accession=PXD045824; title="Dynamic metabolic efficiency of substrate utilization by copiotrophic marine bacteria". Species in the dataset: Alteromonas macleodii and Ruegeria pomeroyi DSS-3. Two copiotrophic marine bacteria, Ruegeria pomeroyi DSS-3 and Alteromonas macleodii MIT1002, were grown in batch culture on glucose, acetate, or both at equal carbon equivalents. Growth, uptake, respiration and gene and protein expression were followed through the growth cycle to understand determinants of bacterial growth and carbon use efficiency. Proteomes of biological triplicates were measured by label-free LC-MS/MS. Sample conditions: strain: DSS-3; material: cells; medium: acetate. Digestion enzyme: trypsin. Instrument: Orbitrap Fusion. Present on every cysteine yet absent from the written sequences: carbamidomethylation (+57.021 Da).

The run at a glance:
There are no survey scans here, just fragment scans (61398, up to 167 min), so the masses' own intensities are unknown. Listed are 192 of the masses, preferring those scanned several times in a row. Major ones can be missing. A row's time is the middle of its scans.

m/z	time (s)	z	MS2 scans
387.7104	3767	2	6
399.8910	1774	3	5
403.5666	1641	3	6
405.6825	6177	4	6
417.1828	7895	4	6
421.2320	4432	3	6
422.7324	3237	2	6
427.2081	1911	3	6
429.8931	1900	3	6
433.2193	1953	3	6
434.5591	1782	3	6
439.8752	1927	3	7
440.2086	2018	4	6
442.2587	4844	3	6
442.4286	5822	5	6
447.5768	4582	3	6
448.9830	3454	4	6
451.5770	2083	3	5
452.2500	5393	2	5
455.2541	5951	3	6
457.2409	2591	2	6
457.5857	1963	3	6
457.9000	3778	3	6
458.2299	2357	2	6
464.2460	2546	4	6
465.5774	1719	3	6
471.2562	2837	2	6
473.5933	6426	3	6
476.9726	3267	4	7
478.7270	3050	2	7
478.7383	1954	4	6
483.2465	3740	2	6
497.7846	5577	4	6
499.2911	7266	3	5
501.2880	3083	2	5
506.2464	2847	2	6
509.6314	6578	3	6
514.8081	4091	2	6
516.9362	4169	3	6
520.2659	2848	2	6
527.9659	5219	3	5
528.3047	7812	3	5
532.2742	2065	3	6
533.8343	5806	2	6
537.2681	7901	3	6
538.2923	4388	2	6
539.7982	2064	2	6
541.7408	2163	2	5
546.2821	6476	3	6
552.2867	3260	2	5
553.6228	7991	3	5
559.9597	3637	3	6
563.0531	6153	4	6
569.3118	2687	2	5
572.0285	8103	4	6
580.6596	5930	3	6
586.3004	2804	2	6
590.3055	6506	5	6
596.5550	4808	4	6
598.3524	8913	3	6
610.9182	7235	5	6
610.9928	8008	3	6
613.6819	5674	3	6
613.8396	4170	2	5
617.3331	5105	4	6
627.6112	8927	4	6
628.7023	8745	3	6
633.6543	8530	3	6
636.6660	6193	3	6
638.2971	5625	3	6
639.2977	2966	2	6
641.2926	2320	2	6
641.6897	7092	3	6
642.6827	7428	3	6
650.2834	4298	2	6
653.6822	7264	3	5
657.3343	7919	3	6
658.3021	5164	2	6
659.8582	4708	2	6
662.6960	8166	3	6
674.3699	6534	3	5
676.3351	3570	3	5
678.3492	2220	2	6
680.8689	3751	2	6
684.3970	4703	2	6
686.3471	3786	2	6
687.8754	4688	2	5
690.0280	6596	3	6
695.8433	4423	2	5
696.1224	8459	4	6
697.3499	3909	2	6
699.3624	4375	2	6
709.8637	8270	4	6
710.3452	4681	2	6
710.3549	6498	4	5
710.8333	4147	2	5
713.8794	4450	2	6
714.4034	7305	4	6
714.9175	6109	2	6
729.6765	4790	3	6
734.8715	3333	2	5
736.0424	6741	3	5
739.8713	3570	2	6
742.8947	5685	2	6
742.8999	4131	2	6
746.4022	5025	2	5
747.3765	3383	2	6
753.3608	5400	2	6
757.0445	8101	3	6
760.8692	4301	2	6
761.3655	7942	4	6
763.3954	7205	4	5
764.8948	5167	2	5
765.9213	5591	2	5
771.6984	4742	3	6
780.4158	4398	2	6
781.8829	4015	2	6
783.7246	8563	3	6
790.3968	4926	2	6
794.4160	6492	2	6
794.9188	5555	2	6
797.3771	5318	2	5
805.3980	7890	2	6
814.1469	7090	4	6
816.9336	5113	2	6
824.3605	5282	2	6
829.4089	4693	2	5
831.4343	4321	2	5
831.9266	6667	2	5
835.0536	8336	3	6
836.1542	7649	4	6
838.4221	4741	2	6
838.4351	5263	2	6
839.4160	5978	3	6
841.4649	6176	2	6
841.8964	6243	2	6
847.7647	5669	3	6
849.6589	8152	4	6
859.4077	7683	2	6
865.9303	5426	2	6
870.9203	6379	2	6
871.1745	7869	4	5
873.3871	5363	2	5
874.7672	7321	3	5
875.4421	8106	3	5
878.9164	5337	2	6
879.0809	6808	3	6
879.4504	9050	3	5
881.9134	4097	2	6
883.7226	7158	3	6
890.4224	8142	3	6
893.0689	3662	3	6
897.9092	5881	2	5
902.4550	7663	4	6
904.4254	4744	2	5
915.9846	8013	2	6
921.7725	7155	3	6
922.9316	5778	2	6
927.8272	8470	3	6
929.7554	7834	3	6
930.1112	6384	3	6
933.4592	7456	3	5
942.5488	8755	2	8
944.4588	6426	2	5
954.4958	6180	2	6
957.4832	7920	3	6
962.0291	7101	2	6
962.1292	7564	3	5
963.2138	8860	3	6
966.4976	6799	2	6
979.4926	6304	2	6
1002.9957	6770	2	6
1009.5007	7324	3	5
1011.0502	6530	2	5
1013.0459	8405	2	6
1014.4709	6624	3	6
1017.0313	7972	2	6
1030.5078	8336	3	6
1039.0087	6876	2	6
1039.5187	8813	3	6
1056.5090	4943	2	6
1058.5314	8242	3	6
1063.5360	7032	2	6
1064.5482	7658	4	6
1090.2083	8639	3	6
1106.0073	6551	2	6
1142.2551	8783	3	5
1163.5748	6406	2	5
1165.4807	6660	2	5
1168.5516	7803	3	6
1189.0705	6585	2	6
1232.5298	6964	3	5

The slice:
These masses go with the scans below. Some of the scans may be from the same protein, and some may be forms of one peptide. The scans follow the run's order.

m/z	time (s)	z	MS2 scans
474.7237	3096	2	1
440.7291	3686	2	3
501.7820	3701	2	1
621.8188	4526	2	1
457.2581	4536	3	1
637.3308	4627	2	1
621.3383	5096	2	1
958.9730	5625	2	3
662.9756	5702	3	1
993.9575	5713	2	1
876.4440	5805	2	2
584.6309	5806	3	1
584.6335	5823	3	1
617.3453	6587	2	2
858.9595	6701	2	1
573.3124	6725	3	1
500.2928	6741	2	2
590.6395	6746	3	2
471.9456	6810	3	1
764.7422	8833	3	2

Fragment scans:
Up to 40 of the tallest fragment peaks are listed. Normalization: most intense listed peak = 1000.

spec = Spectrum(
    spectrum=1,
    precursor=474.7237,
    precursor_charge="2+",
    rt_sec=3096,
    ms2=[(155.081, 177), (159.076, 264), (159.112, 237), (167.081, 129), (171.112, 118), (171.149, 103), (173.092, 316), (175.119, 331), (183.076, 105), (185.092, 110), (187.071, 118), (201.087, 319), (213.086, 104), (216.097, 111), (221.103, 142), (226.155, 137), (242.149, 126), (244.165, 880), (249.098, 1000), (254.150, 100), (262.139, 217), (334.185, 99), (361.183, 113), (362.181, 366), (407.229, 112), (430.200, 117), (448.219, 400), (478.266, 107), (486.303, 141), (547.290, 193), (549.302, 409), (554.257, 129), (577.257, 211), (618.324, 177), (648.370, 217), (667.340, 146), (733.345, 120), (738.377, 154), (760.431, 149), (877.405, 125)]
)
Ions assigned:
262.139: y2
448.219: y3
547.290: y4
618.324: y5
733.345: y6
877.405: y8
216.097: b3
430.200: y8-H2O²⁺
Likeliest peptide: AGSDAVWDK - secure
Probable second peptide in the scan: EAVVAAYPK/2 at m/z 474.26, with b2 201.087, y2 244.165, y3 407.229, y4 478.266, y5 549.302, y6 648.370

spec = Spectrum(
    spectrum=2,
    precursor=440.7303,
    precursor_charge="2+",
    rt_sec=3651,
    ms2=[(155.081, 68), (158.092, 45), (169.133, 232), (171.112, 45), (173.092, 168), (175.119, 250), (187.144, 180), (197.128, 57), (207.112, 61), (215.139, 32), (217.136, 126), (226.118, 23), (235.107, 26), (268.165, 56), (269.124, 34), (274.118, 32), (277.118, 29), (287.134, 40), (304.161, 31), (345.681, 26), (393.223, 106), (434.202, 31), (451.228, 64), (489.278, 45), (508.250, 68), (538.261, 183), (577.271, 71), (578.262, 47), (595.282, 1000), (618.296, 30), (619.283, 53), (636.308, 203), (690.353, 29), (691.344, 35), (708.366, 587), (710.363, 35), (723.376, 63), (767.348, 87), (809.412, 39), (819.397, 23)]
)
Ions assigned:
175.119: y1
304.161: y2
451.228: y3
538.261: y4
595.282: y5
708.366: y6
809.412: y7
173.092: b2
158.092: y1-NH3
287.134: y2-NH3
434.202: y3-NH3
577.271: y5-H2O
690.353: y6-H2O
691.344: y6-NH3
345.681: y6-H2O²⁺
155.081: b2-H2O
268.165: b3-H2O
171.112: int. LG
187.144: int. TL-CO
197.128: int. TL-H2O
207.112: int. SF-CO
215.139: int. TL
235.107: int. SF
277.118: int. FE
Likeliest peptide: ATLGSFER - secure

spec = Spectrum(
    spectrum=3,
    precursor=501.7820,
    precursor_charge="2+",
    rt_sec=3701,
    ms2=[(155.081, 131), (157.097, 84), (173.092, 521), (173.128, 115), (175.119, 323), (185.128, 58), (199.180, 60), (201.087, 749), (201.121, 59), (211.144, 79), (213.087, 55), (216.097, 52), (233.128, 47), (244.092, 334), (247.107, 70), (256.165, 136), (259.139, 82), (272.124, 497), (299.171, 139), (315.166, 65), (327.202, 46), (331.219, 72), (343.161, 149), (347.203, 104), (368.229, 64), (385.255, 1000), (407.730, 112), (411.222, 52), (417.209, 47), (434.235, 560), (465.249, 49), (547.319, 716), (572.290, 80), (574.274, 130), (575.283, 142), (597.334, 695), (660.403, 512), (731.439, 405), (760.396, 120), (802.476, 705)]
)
Ions assigned:
175.119: y1
347.203: y3
434.235: y4
547.319: y5
660.403: y6
731.439: y7
802.476: y8
201.087: b2
272.124: b3
343.161: b4
259.139: y2-NH3
417.209: y4-NH3
173.092: a2
315.166: a4
185.128: int. AL
256.165: int. AAL
Likeliest peptide: AEAALLSATR - secure
Probable second peptide in the scan: GGEYPDPIR/2 at m/z 502.24, with b3 244.092, y3 385.255, y5 597.334, y6 760.396

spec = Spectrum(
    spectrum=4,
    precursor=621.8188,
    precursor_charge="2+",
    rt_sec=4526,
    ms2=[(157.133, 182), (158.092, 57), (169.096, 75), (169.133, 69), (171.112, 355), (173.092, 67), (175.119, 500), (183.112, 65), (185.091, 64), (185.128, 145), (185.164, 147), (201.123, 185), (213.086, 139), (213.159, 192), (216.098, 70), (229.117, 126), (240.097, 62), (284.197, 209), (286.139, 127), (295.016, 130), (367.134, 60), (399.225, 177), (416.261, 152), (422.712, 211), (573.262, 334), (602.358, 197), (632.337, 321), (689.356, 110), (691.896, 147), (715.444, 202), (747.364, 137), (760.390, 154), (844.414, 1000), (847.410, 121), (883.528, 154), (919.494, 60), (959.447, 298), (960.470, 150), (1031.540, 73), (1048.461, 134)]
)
Ions assigned:
175.119: y1
416.261: y4
632.337: y6
747.364: y7
844.414: y8
422.712: y8²⁺
959.447: y9
171.112: b2
284.197: b3
399.225: b4
158.092: y1-NH3
185.091: int. DP-CO
201.123: int. ID-CO
213.086: int. DP
229.117: int. ID
286.139: int. GID
Likeliest peptide: LGIDPDSEIGAR - secure

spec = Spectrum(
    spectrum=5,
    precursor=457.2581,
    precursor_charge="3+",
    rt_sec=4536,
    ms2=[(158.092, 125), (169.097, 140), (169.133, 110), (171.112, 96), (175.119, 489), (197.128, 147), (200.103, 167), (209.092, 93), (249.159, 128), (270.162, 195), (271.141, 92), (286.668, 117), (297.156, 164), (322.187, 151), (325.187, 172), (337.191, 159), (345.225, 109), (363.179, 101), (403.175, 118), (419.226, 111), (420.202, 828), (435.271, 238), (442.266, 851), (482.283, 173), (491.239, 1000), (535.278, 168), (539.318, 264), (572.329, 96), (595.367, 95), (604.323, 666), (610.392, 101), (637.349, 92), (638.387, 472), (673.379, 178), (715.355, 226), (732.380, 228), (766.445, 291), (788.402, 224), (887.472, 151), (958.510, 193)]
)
Ions assigned:
175.119: y1
363.179: y3
420.202: y4
491.239: y5
604.323: y6
732.380: y7
442.266: b4
539.318: b5
270.162: b5²⁺
638.387: b6
766.445: b7
158.092: y1-NH3
403.175: y4-NH3
715.355: y7-NH3
610.392: a6
169.133: int. PV-CO
197.128: int. PV
325.187: int. PVQ
Likeliest peptide: KAEIPVQLAGGMR - secure

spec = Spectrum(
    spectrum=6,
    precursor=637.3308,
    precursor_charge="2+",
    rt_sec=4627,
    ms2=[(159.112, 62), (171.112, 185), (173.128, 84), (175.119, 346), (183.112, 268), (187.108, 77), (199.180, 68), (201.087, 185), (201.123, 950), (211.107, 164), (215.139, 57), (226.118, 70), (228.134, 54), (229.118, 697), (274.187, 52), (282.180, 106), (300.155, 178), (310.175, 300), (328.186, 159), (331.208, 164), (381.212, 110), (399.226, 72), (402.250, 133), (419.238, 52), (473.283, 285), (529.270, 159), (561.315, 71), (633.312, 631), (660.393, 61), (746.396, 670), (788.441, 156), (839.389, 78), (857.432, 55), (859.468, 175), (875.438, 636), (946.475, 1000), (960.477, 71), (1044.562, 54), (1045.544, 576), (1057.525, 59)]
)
Ions assigned:
175.119: y1
274.187: y2
331.208: y3
402.250: y4
473.283: y5
633.312: y6
746.396: y7
875.438: y8
946.475: y9
1045.544: y10
229.118: b2
328.186: b3
399.226: b4
857.432: y8-H2O
211.107: b2-H2O
310.175: b3-H2O
381.212: b4-H2O
201.123: a2
171.112: int. VA
201.087: int. AE
228.134: int. AGV
300.155: int. VAE
Likeliest peptide: EVVAELCAAGVR - secure

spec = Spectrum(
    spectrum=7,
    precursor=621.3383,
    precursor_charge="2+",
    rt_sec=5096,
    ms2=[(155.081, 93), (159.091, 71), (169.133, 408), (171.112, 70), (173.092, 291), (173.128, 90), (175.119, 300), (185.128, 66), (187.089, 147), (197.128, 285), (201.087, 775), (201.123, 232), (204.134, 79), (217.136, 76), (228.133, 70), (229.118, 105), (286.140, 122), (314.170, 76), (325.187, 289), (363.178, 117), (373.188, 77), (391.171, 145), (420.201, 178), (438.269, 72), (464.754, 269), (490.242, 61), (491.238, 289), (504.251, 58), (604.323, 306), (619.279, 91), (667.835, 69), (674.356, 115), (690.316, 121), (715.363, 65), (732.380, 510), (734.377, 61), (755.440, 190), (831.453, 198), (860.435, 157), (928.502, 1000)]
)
Against scan 5, this peptide measures about 128.09 Da lighter. Recurring here: scan 5's y1, y3, y4, y5, y6 and y7. Moved by the same mass: that scan's b4 to 314.170 (b3 here).
Ions assigned:
175.119: y1
363.178: y3
420.201: y4
491.238: y5
604.323: y6
732.380: y7
831.453: y8
928.502: y9
464.754: y9²⁺
201.087: b2
314.170: b3
173.092: a2
169.133: int. PV-CO
185.128: int. LA
197.128: int. PV
228.133: int. VQ
325.187: int. PVQ
438.269: int. IPVQ
Likeliest peptide: AEIPVQLAGGMR - secure

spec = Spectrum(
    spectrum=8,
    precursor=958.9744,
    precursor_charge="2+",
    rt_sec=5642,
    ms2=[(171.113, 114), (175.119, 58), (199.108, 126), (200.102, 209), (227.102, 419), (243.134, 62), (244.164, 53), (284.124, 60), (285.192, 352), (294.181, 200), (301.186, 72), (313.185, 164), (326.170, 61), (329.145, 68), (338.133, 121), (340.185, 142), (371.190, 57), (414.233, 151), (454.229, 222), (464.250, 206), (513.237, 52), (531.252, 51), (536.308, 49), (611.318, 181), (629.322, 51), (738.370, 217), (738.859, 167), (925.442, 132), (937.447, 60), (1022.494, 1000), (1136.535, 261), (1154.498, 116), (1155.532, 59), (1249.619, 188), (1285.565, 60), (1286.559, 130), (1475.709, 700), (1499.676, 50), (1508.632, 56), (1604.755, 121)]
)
Ions assigned:
244.164: y2
301.186: y3
464.250: y4
611.318: y5
925.442: y9
1022.494: y10
1136.535: y11
1249.619: y12
1475.709: y14
738.370: y14²⁺
1604.755: y15
200.102: b3
313.185: b4
285.192: a4
171.113: int. GI
199.108: int. EP-CO
227.102: int. EP
243.134: int. IE
284.124: int. PGE
340.185: int. IEP
371.190: int. AGIE
454.229: int. PELN
Likeliest peptide: AAGIEPELNPGEGAFYGPK - secure

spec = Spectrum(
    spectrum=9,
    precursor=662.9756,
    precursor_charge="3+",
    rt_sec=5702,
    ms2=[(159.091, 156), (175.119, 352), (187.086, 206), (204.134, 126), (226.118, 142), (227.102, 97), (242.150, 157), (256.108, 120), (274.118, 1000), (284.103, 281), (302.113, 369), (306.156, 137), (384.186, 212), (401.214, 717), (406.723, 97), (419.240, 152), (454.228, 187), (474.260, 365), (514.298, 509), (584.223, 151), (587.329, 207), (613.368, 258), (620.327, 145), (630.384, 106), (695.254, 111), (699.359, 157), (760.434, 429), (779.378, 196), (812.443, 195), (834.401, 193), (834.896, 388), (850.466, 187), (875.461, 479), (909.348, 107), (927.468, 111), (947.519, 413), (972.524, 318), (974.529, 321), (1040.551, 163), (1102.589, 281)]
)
Ions assigned:
175.119: y1
401.214: y3
514.298: y4
613.368: y5
760.434: y6
875.461: y7
974.529: y8
1102.589: y9
620.327: y10²⁺
699.359: y12²⁺
779.378: y13²⁺
302.113: b2
384.186: y3-NH3
834.401: y14-H2O²⁺
834.896: y14-NH3²⁺
284.103: b2-H2O
274.118: a2
227.102: int. PE
159.091: imm. W
Likeliest peptide: DWQCGTHQVDFVLPER - secure
Probable second peptide in the scan: IPAHPAPQLDPGYAELLGK/3 at m/z 663.02, with y2 204.134, b4 419.240, b6 587.329, y6 630.384, b8 812.443, y8 850.466, y9 947.519, b10 1040.551

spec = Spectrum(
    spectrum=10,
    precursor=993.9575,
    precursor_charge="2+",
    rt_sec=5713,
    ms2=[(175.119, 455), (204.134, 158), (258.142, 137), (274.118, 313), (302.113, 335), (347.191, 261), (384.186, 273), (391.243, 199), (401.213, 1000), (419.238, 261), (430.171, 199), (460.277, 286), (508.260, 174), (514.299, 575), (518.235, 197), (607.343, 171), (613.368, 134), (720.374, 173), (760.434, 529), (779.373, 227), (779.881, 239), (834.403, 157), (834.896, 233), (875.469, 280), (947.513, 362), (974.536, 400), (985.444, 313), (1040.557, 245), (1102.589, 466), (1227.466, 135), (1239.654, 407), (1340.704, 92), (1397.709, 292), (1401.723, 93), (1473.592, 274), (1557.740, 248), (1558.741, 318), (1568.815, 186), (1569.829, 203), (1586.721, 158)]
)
The same neutral mass as scan 9, at another charge and at about the same time. Shared peaks include that scan's y3, y4, y5, y6, y7, y8, y9 and y13²⁺.
Ions assigned:
175.119: y1
401.213: y3
514.299: y4
613.368: y5
760.434: y6
875.469: y7
974.536: y8
1102.589: y9
1239.654: y10
1340.704: y11
1397.709: y12
1557.740: y13
779.373: y13²⁺
302.113: b2
430.171: b3
1227.466: b10
1473.592: b12
1586.721: b13
384.186: y3-NH3
834.403: y14-H2O²⁺
834.896: y14-NH3²⁺
274.118: a2
985.444: prec-NH3²⁺
779.881: y13²⁺ iso1
1558.741: y13 iso1
Likeliest peptide: DWQCGTHQVDFVLPER - secure

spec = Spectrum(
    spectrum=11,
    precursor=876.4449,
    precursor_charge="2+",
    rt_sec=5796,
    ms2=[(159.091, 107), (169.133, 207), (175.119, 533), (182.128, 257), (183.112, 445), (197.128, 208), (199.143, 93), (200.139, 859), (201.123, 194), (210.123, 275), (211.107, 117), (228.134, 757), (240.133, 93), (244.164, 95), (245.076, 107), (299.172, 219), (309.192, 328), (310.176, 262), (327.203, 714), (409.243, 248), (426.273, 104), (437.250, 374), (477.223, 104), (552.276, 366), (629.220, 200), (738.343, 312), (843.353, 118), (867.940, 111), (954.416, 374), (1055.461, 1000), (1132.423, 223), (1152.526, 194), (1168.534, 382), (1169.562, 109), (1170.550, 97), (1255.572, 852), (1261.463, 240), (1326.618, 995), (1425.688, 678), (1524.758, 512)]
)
Ions assigned:
175.119: y1
437.250: y3
552.276: y4
738.343: y6
954.416: y8
1055.461: y9
1168.534: y10
1255.572: y11
1326.618: y12
1425.688: y13
1524.758: y14
228.134: b2
327.203: b3
426.273: b4
210.123: b2-H2O
211.107: b2-NH3
309.192: b3-H2O
310.176: b3-NH3
409.243: b4-NH3
200.139: a2
867.940: prec-NH3²⁺
183.112: int. SI-H2O
199.143: int. VV
201.123: int. SI
Likeliest peptide: QVVVASITSEADDYVR - secure

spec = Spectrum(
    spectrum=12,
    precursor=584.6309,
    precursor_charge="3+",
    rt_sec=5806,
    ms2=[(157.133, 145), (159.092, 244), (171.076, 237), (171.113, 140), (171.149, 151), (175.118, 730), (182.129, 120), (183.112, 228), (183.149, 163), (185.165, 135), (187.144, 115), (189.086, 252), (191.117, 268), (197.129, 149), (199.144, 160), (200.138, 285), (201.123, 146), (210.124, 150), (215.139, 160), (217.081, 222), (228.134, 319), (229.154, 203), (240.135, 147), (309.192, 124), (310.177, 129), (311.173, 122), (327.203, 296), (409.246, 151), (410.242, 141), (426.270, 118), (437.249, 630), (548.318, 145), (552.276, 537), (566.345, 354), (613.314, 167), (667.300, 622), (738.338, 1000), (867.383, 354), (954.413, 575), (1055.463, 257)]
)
The same neutral mass as scan 11, at another charge and at about the same time. Recurring here: that scan's b3, b4, y1, y3, y4, y6, y8 and y9.
Ions assigned:
175.118: y1
437.249: y3
552.276: y4
667.300: y5
738.338: y6
867.383: y7
954.413: y8
1055.463: y9
228.134: b2
327.203: b3
426.270: b4
210.124: b2-H2O
309.192: b3-H2O
310.177: b3-NH3
409.246: b4-NH3
200.138: a2
171.076: int. TS-H2O
171.113: int. VA
171.149: int. VV-CO
183.112: int. SI-H2O
187.144: int. IT-CO
189.086: int. TS
197.129: int. IT-H2O
199.144: int. VV
201.123: int. SI
215.139: int. IT
217.081: int. SE
Likeliest peptide: QVVVASITSEADDYVR - secure

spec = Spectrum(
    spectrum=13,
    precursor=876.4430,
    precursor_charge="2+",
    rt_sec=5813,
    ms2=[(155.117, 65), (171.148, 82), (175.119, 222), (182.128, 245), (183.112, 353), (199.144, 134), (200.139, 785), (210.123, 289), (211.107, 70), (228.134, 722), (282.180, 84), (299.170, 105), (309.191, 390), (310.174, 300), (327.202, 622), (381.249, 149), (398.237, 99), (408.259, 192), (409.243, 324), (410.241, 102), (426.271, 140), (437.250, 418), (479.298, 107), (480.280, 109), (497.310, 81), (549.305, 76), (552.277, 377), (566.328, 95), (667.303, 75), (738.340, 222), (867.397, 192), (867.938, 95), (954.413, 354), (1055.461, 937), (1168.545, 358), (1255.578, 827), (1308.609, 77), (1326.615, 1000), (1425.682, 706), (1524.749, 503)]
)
The same neutral mass as scan 12, in a different charge state and at about the same time. The peaks in common include that scan's b4, y1, y3, y4, y5, y6, y8 and y9.
Ions assigned:
175.119: y1
437.250: y3
552.277: y4
667.303: y5
738.340: y6
954.413: y8
1055.461: y9
1168.545: y10
1255.578: y11
1326.615: y12
1425.682: y13
1524.749: y14
228.134: b2
327.202: b3
426.271: b4
497.310: b5
1308.609: y12-H2O
210.123: b2-H2O
211.107: b2-NH3
309.191: b3-H2O
310.174: b3-NH3
408.259: b4-H2O
409.243: b4-NH3
479.298: b5-H2O
480.280: b5-NH3
566.328: b6-H2O
200.139: a2
171.148: int. VV-CO
199.144: int. VV
Likeliest peptide: QVVVASITSEADDYVR - secure

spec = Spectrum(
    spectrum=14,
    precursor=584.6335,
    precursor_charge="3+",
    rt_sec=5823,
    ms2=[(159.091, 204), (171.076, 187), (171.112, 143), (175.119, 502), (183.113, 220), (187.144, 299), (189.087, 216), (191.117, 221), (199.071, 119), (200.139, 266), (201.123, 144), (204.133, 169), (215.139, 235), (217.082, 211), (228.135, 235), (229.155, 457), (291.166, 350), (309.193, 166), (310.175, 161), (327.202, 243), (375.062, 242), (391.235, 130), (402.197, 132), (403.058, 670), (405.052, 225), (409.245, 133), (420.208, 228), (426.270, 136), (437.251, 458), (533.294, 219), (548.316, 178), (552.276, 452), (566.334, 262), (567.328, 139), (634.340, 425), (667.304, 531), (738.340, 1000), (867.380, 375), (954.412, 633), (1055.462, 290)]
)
Same neutral mass as scan 11, in a different charge state and at about the same time. Shared peaks include that scan's b3, b4, y1, y3, y4, y6, y8 and y9.
Ions assigned:
175.119: y1
437.251: y3
552.276: y4
667.304: y5
738.340: y6
867.380: y7
954.412: y8
1055.462: y9
228.135: b2
327.202: b3
426.270: b4
309.193: b3-H2O
310.175: b3-NH3
409.245: b4-NH3
566.334: b6-H2O
200.139: a2
171.076: int. TS-H2O
171.112: int. VA
183.113: int. SI-H2O
187.144: int. IT-CO
189.087: int. TS
199.071: int. SE-H2O
201.123: int. SI
215.139: int. IT
217.082: int. SE
Likeliest peptide: QVVVASITSEADDYVR - secure

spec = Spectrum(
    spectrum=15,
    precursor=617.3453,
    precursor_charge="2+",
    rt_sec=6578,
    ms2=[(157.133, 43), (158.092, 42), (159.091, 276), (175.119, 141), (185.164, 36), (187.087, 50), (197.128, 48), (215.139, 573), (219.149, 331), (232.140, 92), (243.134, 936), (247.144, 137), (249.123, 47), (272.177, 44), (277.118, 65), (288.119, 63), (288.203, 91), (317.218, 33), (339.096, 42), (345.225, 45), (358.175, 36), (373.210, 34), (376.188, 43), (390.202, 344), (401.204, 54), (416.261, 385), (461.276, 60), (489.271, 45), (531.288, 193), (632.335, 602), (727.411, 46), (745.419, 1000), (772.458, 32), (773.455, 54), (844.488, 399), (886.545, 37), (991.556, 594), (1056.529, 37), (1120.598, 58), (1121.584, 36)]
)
Ions assigned:
175.119: y1
232.140: y2
345.225: y3
416.261: y4
531.288: y5
632.335: y6
745.419: y7
373.210: y7²⁺
844.488: y8
991.556: y9
1120.598: y10
243.134: b2
390.202: b3
489.271: b4
158.092: y1-NH3
727.411: y7-H2O
215.139: a2
461.276: a4
219.149: int. FV-CO
247.144: int. FV
249.123: int. EF-CO
277.118: int. EF
288.119: int. TDA
358.175: int. EFV-H2O
376.188: int. EFV
401.204: int. LTDA
Likeliest peptide: LEFVLTDAIGR - secure

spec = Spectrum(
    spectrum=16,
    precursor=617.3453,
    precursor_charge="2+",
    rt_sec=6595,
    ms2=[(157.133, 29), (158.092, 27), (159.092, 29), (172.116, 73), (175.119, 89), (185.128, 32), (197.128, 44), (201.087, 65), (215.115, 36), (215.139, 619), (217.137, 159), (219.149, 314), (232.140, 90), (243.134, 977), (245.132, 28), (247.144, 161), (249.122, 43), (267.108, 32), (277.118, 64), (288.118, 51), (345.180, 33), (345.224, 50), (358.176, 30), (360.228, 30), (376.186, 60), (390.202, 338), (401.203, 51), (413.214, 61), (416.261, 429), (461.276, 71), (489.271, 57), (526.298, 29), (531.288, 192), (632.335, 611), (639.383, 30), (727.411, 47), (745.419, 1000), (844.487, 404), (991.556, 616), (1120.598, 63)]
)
The same precursor as scan 15 and at about the same time. The peaks in common include that scan's y3, y4, y5, y6, y7, y8, y9 and y10.
Ions assigned:
175.119: y1
232.140: y2
345.224: y3
416.261: y4
531.288: y5
632.335: y6
745.419: y7
844.487: y8
991.556: y9
1120.598: y10
243.134: b2
390.202: b3
489.271: b4
158.092: y1-NH3
215.115: y2-NH3
727.411: y7-H2O
215.139: a2
461.276: a4
157.133: int. AI-CO
185.128: int. AI
219.149: int. FV-CO
247.144: int. FV
249.122: int. EF-CO
277.118: int. EF
288.118: int. TDA
358.176: int. EFV-H2O
360.228: int. FVL
376.186: int. EFV
401.203: int. LTDA
Likeliest peptide: LEFVLTDAIGR - secure

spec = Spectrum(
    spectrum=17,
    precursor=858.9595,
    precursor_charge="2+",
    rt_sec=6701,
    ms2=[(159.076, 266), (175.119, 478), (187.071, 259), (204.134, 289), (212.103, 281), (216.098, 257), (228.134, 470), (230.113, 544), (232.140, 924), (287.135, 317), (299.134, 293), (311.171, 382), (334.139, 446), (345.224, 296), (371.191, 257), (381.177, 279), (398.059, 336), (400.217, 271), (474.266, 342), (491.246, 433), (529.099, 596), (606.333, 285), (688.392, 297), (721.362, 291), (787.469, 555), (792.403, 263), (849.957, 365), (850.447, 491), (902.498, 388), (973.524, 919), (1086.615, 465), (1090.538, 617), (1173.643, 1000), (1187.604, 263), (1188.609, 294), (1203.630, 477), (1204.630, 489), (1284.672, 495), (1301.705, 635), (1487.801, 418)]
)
Ions assigned:
175.119: y1
232.140: y2
345.224: y3
474.266: y4
688.392: y6
787.469: y7
902.498: y8
973.524: y9
1086.615: y10
1173.643: y11
1301.705: y12
1487.801: y14
230.113: b2
1284.672: y12-NH3
212.103: b2-H2O
299.134: b3-H2O
849.957: prec-H2O²⁺
850.447: prec-NH3²⁺
159.076: int. AD-CO
187.071: int. AD
216.098: int. QS
228.134: int. VQ
400.217: int. QSLA
Likeliest peptide: QTSVQSLADVTIELGR - secure

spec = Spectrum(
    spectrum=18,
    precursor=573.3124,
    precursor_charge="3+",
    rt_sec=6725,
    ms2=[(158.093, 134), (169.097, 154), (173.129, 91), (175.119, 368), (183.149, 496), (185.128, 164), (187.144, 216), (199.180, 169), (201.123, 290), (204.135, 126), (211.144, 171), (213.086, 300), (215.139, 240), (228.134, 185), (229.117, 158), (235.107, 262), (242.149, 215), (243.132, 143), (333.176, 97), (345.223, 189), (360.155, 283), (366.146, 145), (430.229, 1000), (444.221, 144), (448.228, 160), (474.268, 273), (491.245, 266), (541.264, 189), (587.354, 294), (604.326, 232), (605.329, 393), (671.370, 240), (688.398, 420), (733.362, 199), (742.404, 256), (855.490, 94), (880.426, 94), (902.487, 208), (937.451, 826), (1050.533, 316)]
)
Ions assigned:
175.119: y1
345.223: y3
474.268: y4
587.354: y5
688.398: y6
902.487: y8
158.093: y1-NH3
671.370: y6-NH3
213.086: b2-NH3
Likeliest peptide: QTSVQSLADVTIELGR at M+1 - probable

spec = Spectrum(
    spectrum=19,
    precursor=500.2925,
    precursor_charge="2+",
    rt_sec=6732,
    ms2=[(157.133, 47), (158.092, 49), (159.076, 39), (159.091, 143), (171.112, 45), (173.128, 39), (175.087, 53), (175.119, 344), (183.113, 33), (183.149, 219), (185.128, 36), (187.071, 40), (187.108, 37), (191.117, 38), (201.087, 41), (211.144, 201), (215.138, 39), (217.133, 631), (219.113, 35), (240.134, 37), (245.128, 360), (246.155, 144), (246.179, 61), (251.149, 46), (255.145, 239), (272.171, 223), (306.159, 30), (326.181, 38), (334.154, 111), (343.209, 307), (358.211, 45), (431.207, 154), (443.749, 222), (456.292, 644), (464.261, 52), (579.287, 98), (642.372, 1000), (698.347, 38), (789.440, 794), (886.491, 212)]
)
Ions assigned:
175.119: y1
272.171: y2
343.209: y3
456.292: y4
642.372: y5
789.440: y6
886.491: y7
443.749: y7²⁺
211.144: b2
358.211: b3
158.092: y1-NH3
255.145: y2-NH3
326.181: y3-NH3
183.149: a2
157.133: int. LA-CO
185.128: int. LA
217.133: int. PF-CO
245.128: int. PF
306.159: int. FW-CO
334.154: int. FW
431.207: int. PFW
159.091: imm. W
Likeliest peptide: LPFWLAPR - secure

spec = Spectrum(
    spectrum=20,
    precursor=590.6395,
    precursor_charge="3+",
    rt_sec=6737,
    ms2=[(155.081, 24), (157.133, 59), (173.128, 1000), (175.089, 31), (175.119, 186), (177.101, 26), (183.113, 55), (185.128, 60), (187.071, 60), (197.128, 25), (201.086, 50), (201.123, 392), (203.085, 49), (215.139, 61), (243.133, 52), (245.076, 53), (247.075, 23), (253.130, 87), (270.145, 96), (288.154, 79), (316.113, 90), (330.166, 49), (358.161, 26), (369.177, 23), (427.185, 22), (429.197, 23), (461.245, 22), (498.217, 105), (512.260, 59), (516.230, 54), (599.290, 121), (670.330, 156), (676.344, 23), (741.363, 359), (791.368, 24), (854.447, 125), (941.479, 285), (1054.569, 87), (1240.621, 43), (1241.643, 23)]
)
Ions assigned:
175.119: y1
512.260: y4
599.290: y5
670.330: y6
741.363: y7
854.447: y8
941.479: y9
1054.569: y10
1240.621: y12
201.123: b2
288.154: b3
183.113: b2-H2O
270.145: b3-H2O
173.128: a2
157.133: int. AL-CO
185.128: int. AL
187.071: int. DA
215.139: int. LE-CO
243.133: int. LE
245.076: int. ED
316.113: int. EDA
330.166: int. SLE
358.161: int. LED
429.197: int. LEDA
Likeliest peptide: SLSLEDALSIAASAHER - secure

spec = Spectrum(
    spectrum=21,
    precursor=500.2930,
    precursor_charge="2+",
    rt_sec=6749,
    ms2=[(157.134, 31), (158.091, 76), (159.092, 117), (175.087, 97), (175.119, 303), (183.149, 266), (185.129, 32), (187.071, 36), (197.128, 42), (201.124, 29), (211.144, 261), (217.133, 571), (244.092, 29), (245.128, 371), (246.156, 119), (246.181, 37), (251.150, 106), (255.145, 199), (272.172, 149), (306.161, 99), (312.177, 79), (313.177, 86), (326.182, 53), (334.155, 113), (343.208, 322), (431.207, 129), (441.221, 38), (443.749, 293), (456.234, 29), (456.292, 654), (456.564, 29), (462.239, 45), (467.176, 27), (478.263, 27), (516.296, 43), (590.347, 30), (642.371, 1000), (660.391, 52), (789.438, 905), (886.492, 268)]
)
Same precursor as scan 19 and at about the same time. Recurring here: that scan's y1, y2, y3, y4, y5, y6, y7 and y7²⁺.
Ions assigned:
175.119: y1
272.172: y2
343.208: y3
456.292: y4
642.371: y5
789.438: y6
886.492: y7
443.749: y7²⁺
211.144: b2
158.091: y1-NH3
255.145: y2-NH3
326.182: y3-NH3
313.177: y5-NH3²⁺
183.149: a2
157.134: int. LA-CO
185.129: int. LA
217.133: int. PF-CO
245.128: int. PF
306.161: int. FW-CO
334.155: int. FW
431.207: int. PFW
159.092: imm. W
Likeliest peptide: LPFWLAPR - secure

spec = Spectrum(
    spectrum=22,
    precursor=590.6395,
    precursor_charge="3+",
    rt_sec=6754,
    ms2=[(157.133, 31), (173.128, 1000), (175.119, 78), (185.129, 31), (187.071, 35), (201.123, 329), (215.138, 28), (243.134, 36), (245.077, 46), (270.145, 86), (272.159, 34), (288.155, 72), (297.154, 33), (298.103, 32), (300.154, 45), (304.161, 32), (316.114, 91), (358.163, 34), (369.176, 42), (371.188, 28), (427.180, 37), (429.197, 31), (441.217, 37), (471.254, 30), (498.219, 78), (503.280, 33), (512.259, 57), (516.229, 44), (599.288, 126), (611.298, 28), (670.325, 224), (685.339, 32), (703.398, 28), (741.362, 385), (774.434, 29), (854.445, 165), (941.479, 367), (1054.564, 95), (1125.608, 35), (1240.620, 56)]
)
The same precursor as scan 20 and at about the same time. Recurring here: scan 20's y4, y5, y6, y7, y8, y9, y10 and y12.
Ions assigned:
175.119: y1
304.161: y2
441.217: y3
512.259: y4
599.288: y5
670.325: y6
741.362: y7
371.188: y7²⁺
854.445: y8
941.479: y9
1054.564: y10
1125.608: y11
1240.620: y12
685.339: y13²⁺
201.123: b2
288.155: b3
270.145: b3-H2O
173.128: a2
157.133: int. AL-CO
185.129: int. AL
187.071: int. DA
215.138: int. LE-CO
243.134: int. LE
245.077: int. ED
272.159: int. ALS
298.103: int. EDA-H2O
300.154: int. DAL
316.114: int. EDA
358.163: int. LED
429.197: int. LEDA
Likeliest peptide: SLSLEDALSIAASAHER - secure

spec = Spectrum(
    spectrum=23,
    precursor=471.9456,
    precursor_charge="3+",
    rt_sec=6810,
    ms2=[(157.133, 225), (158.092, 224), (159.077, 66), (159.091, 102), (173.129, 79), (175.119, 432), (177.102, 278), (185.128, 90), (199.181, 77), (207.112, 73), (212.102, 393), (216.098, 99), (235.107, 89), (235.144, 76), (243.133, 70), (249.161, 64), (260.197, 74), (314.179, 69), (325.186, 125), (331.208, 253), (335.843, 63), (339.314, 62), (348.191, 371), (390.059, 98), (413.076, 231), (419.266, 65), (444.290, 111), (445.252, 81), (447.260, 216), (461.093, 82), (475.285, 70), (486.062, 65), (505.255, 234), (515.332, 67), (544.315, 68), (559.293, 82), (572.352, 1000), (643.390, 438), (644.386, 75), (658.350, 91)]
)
Ions assigned:
175.119: y1
331.208: y3
444.290: y4
515.332: y5
572.352: y6
643.390: y7
185.128: b2
348.191: b3
447.260: b4
544.315: b5
658.350: b6
158.092: y1-NH3
314.179: y3-NH3
157.133: a2
419.266: a4
207.112: int. AY-CO
212.102: int. PN
235.107: int. AY
325.186: int. PNI
Likeliest peptide: LAYVPNIAGALVGR - secure

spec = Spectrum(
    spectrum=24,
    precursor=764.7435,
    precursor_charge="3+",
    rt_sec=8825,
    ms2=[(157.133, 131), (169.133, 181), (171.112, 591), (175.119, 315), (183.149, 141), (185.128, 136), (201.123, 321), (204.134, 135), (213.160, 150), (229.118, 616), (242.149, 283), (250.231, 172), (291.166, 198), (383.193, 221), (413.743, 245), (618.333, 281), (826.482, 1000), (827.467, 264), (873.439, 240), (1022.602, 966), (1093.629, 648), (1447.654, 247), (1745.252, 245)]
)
Ions assigned: -
Likeliest peptide: unidentified

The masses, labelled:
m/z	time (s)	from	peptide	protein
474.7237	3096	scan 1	AGSDAVWDK	thrS
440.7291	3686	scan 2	ATLGSFER	thrS
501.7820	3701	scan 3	AEAALLSATR	thrS
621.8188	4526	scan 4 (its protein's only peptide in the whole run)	LGIDPDSEIGAR	Sulfatase family protein (Q5LLA5) (rests on one peptide)
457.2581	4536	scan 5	KAEIPVQLAGGMR	hisA2
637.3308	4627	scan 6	EVVAELCAAGVR	thrS
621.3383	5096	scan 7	AEIPVQLAGGMR	hisA2
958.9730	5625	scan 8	AAGIEPELNPGEGAFYGPK	thrS
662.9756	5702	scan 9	DWQCGTHQVDFVLPER	thrS
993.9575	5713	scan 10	DWQCGTHQVDFVLPER	thrS
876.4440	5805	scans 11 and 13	QVVVASITSEADDYVR	thrS
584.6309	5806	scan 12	QVVVASITSEADDYVR	thrS
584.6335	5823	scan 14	QVVVASITSEADDYVR	thrS
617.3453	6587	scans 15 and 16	LEFVLTDAIGR	thrS
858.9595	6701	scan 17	QTSVQSLADVTIELGR	thrS
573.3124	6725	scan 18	QTSVQSLADVTIELGR at M+1	thrS
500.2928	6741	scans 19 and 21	LPFWLAPR	thrS
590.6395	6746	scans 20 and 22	SLSLEDALSIAASAHER	hisA2
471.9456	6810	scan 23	LAYVPNIAGALVGR	hisA2
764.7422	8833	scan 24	not assigned	-

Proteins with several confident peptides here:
- Scans 1, 2, 3, 6, 8, 9, 10, 11, 12, 13, 14, 15, 16, 17, 18, 19 and 21: 10 peptides of Threonine--tRNA ligase (thrS, Q5LTX8). These scans cover residues 438-502, 523-530, 543-578 and 625-640 of its 648 residues.
- Scans 5, 7, 20, 22 and 23: 4 peptides of 1-(5-phosphoribosyl)-5-[(5-phosphoribosylamino)methylideneamino] imidazole-4-carboxamide isomerase 2 (hisA2, Q5LR59). These scans cover residues 71-83, 207-220 and 226-242 of its 247 residues.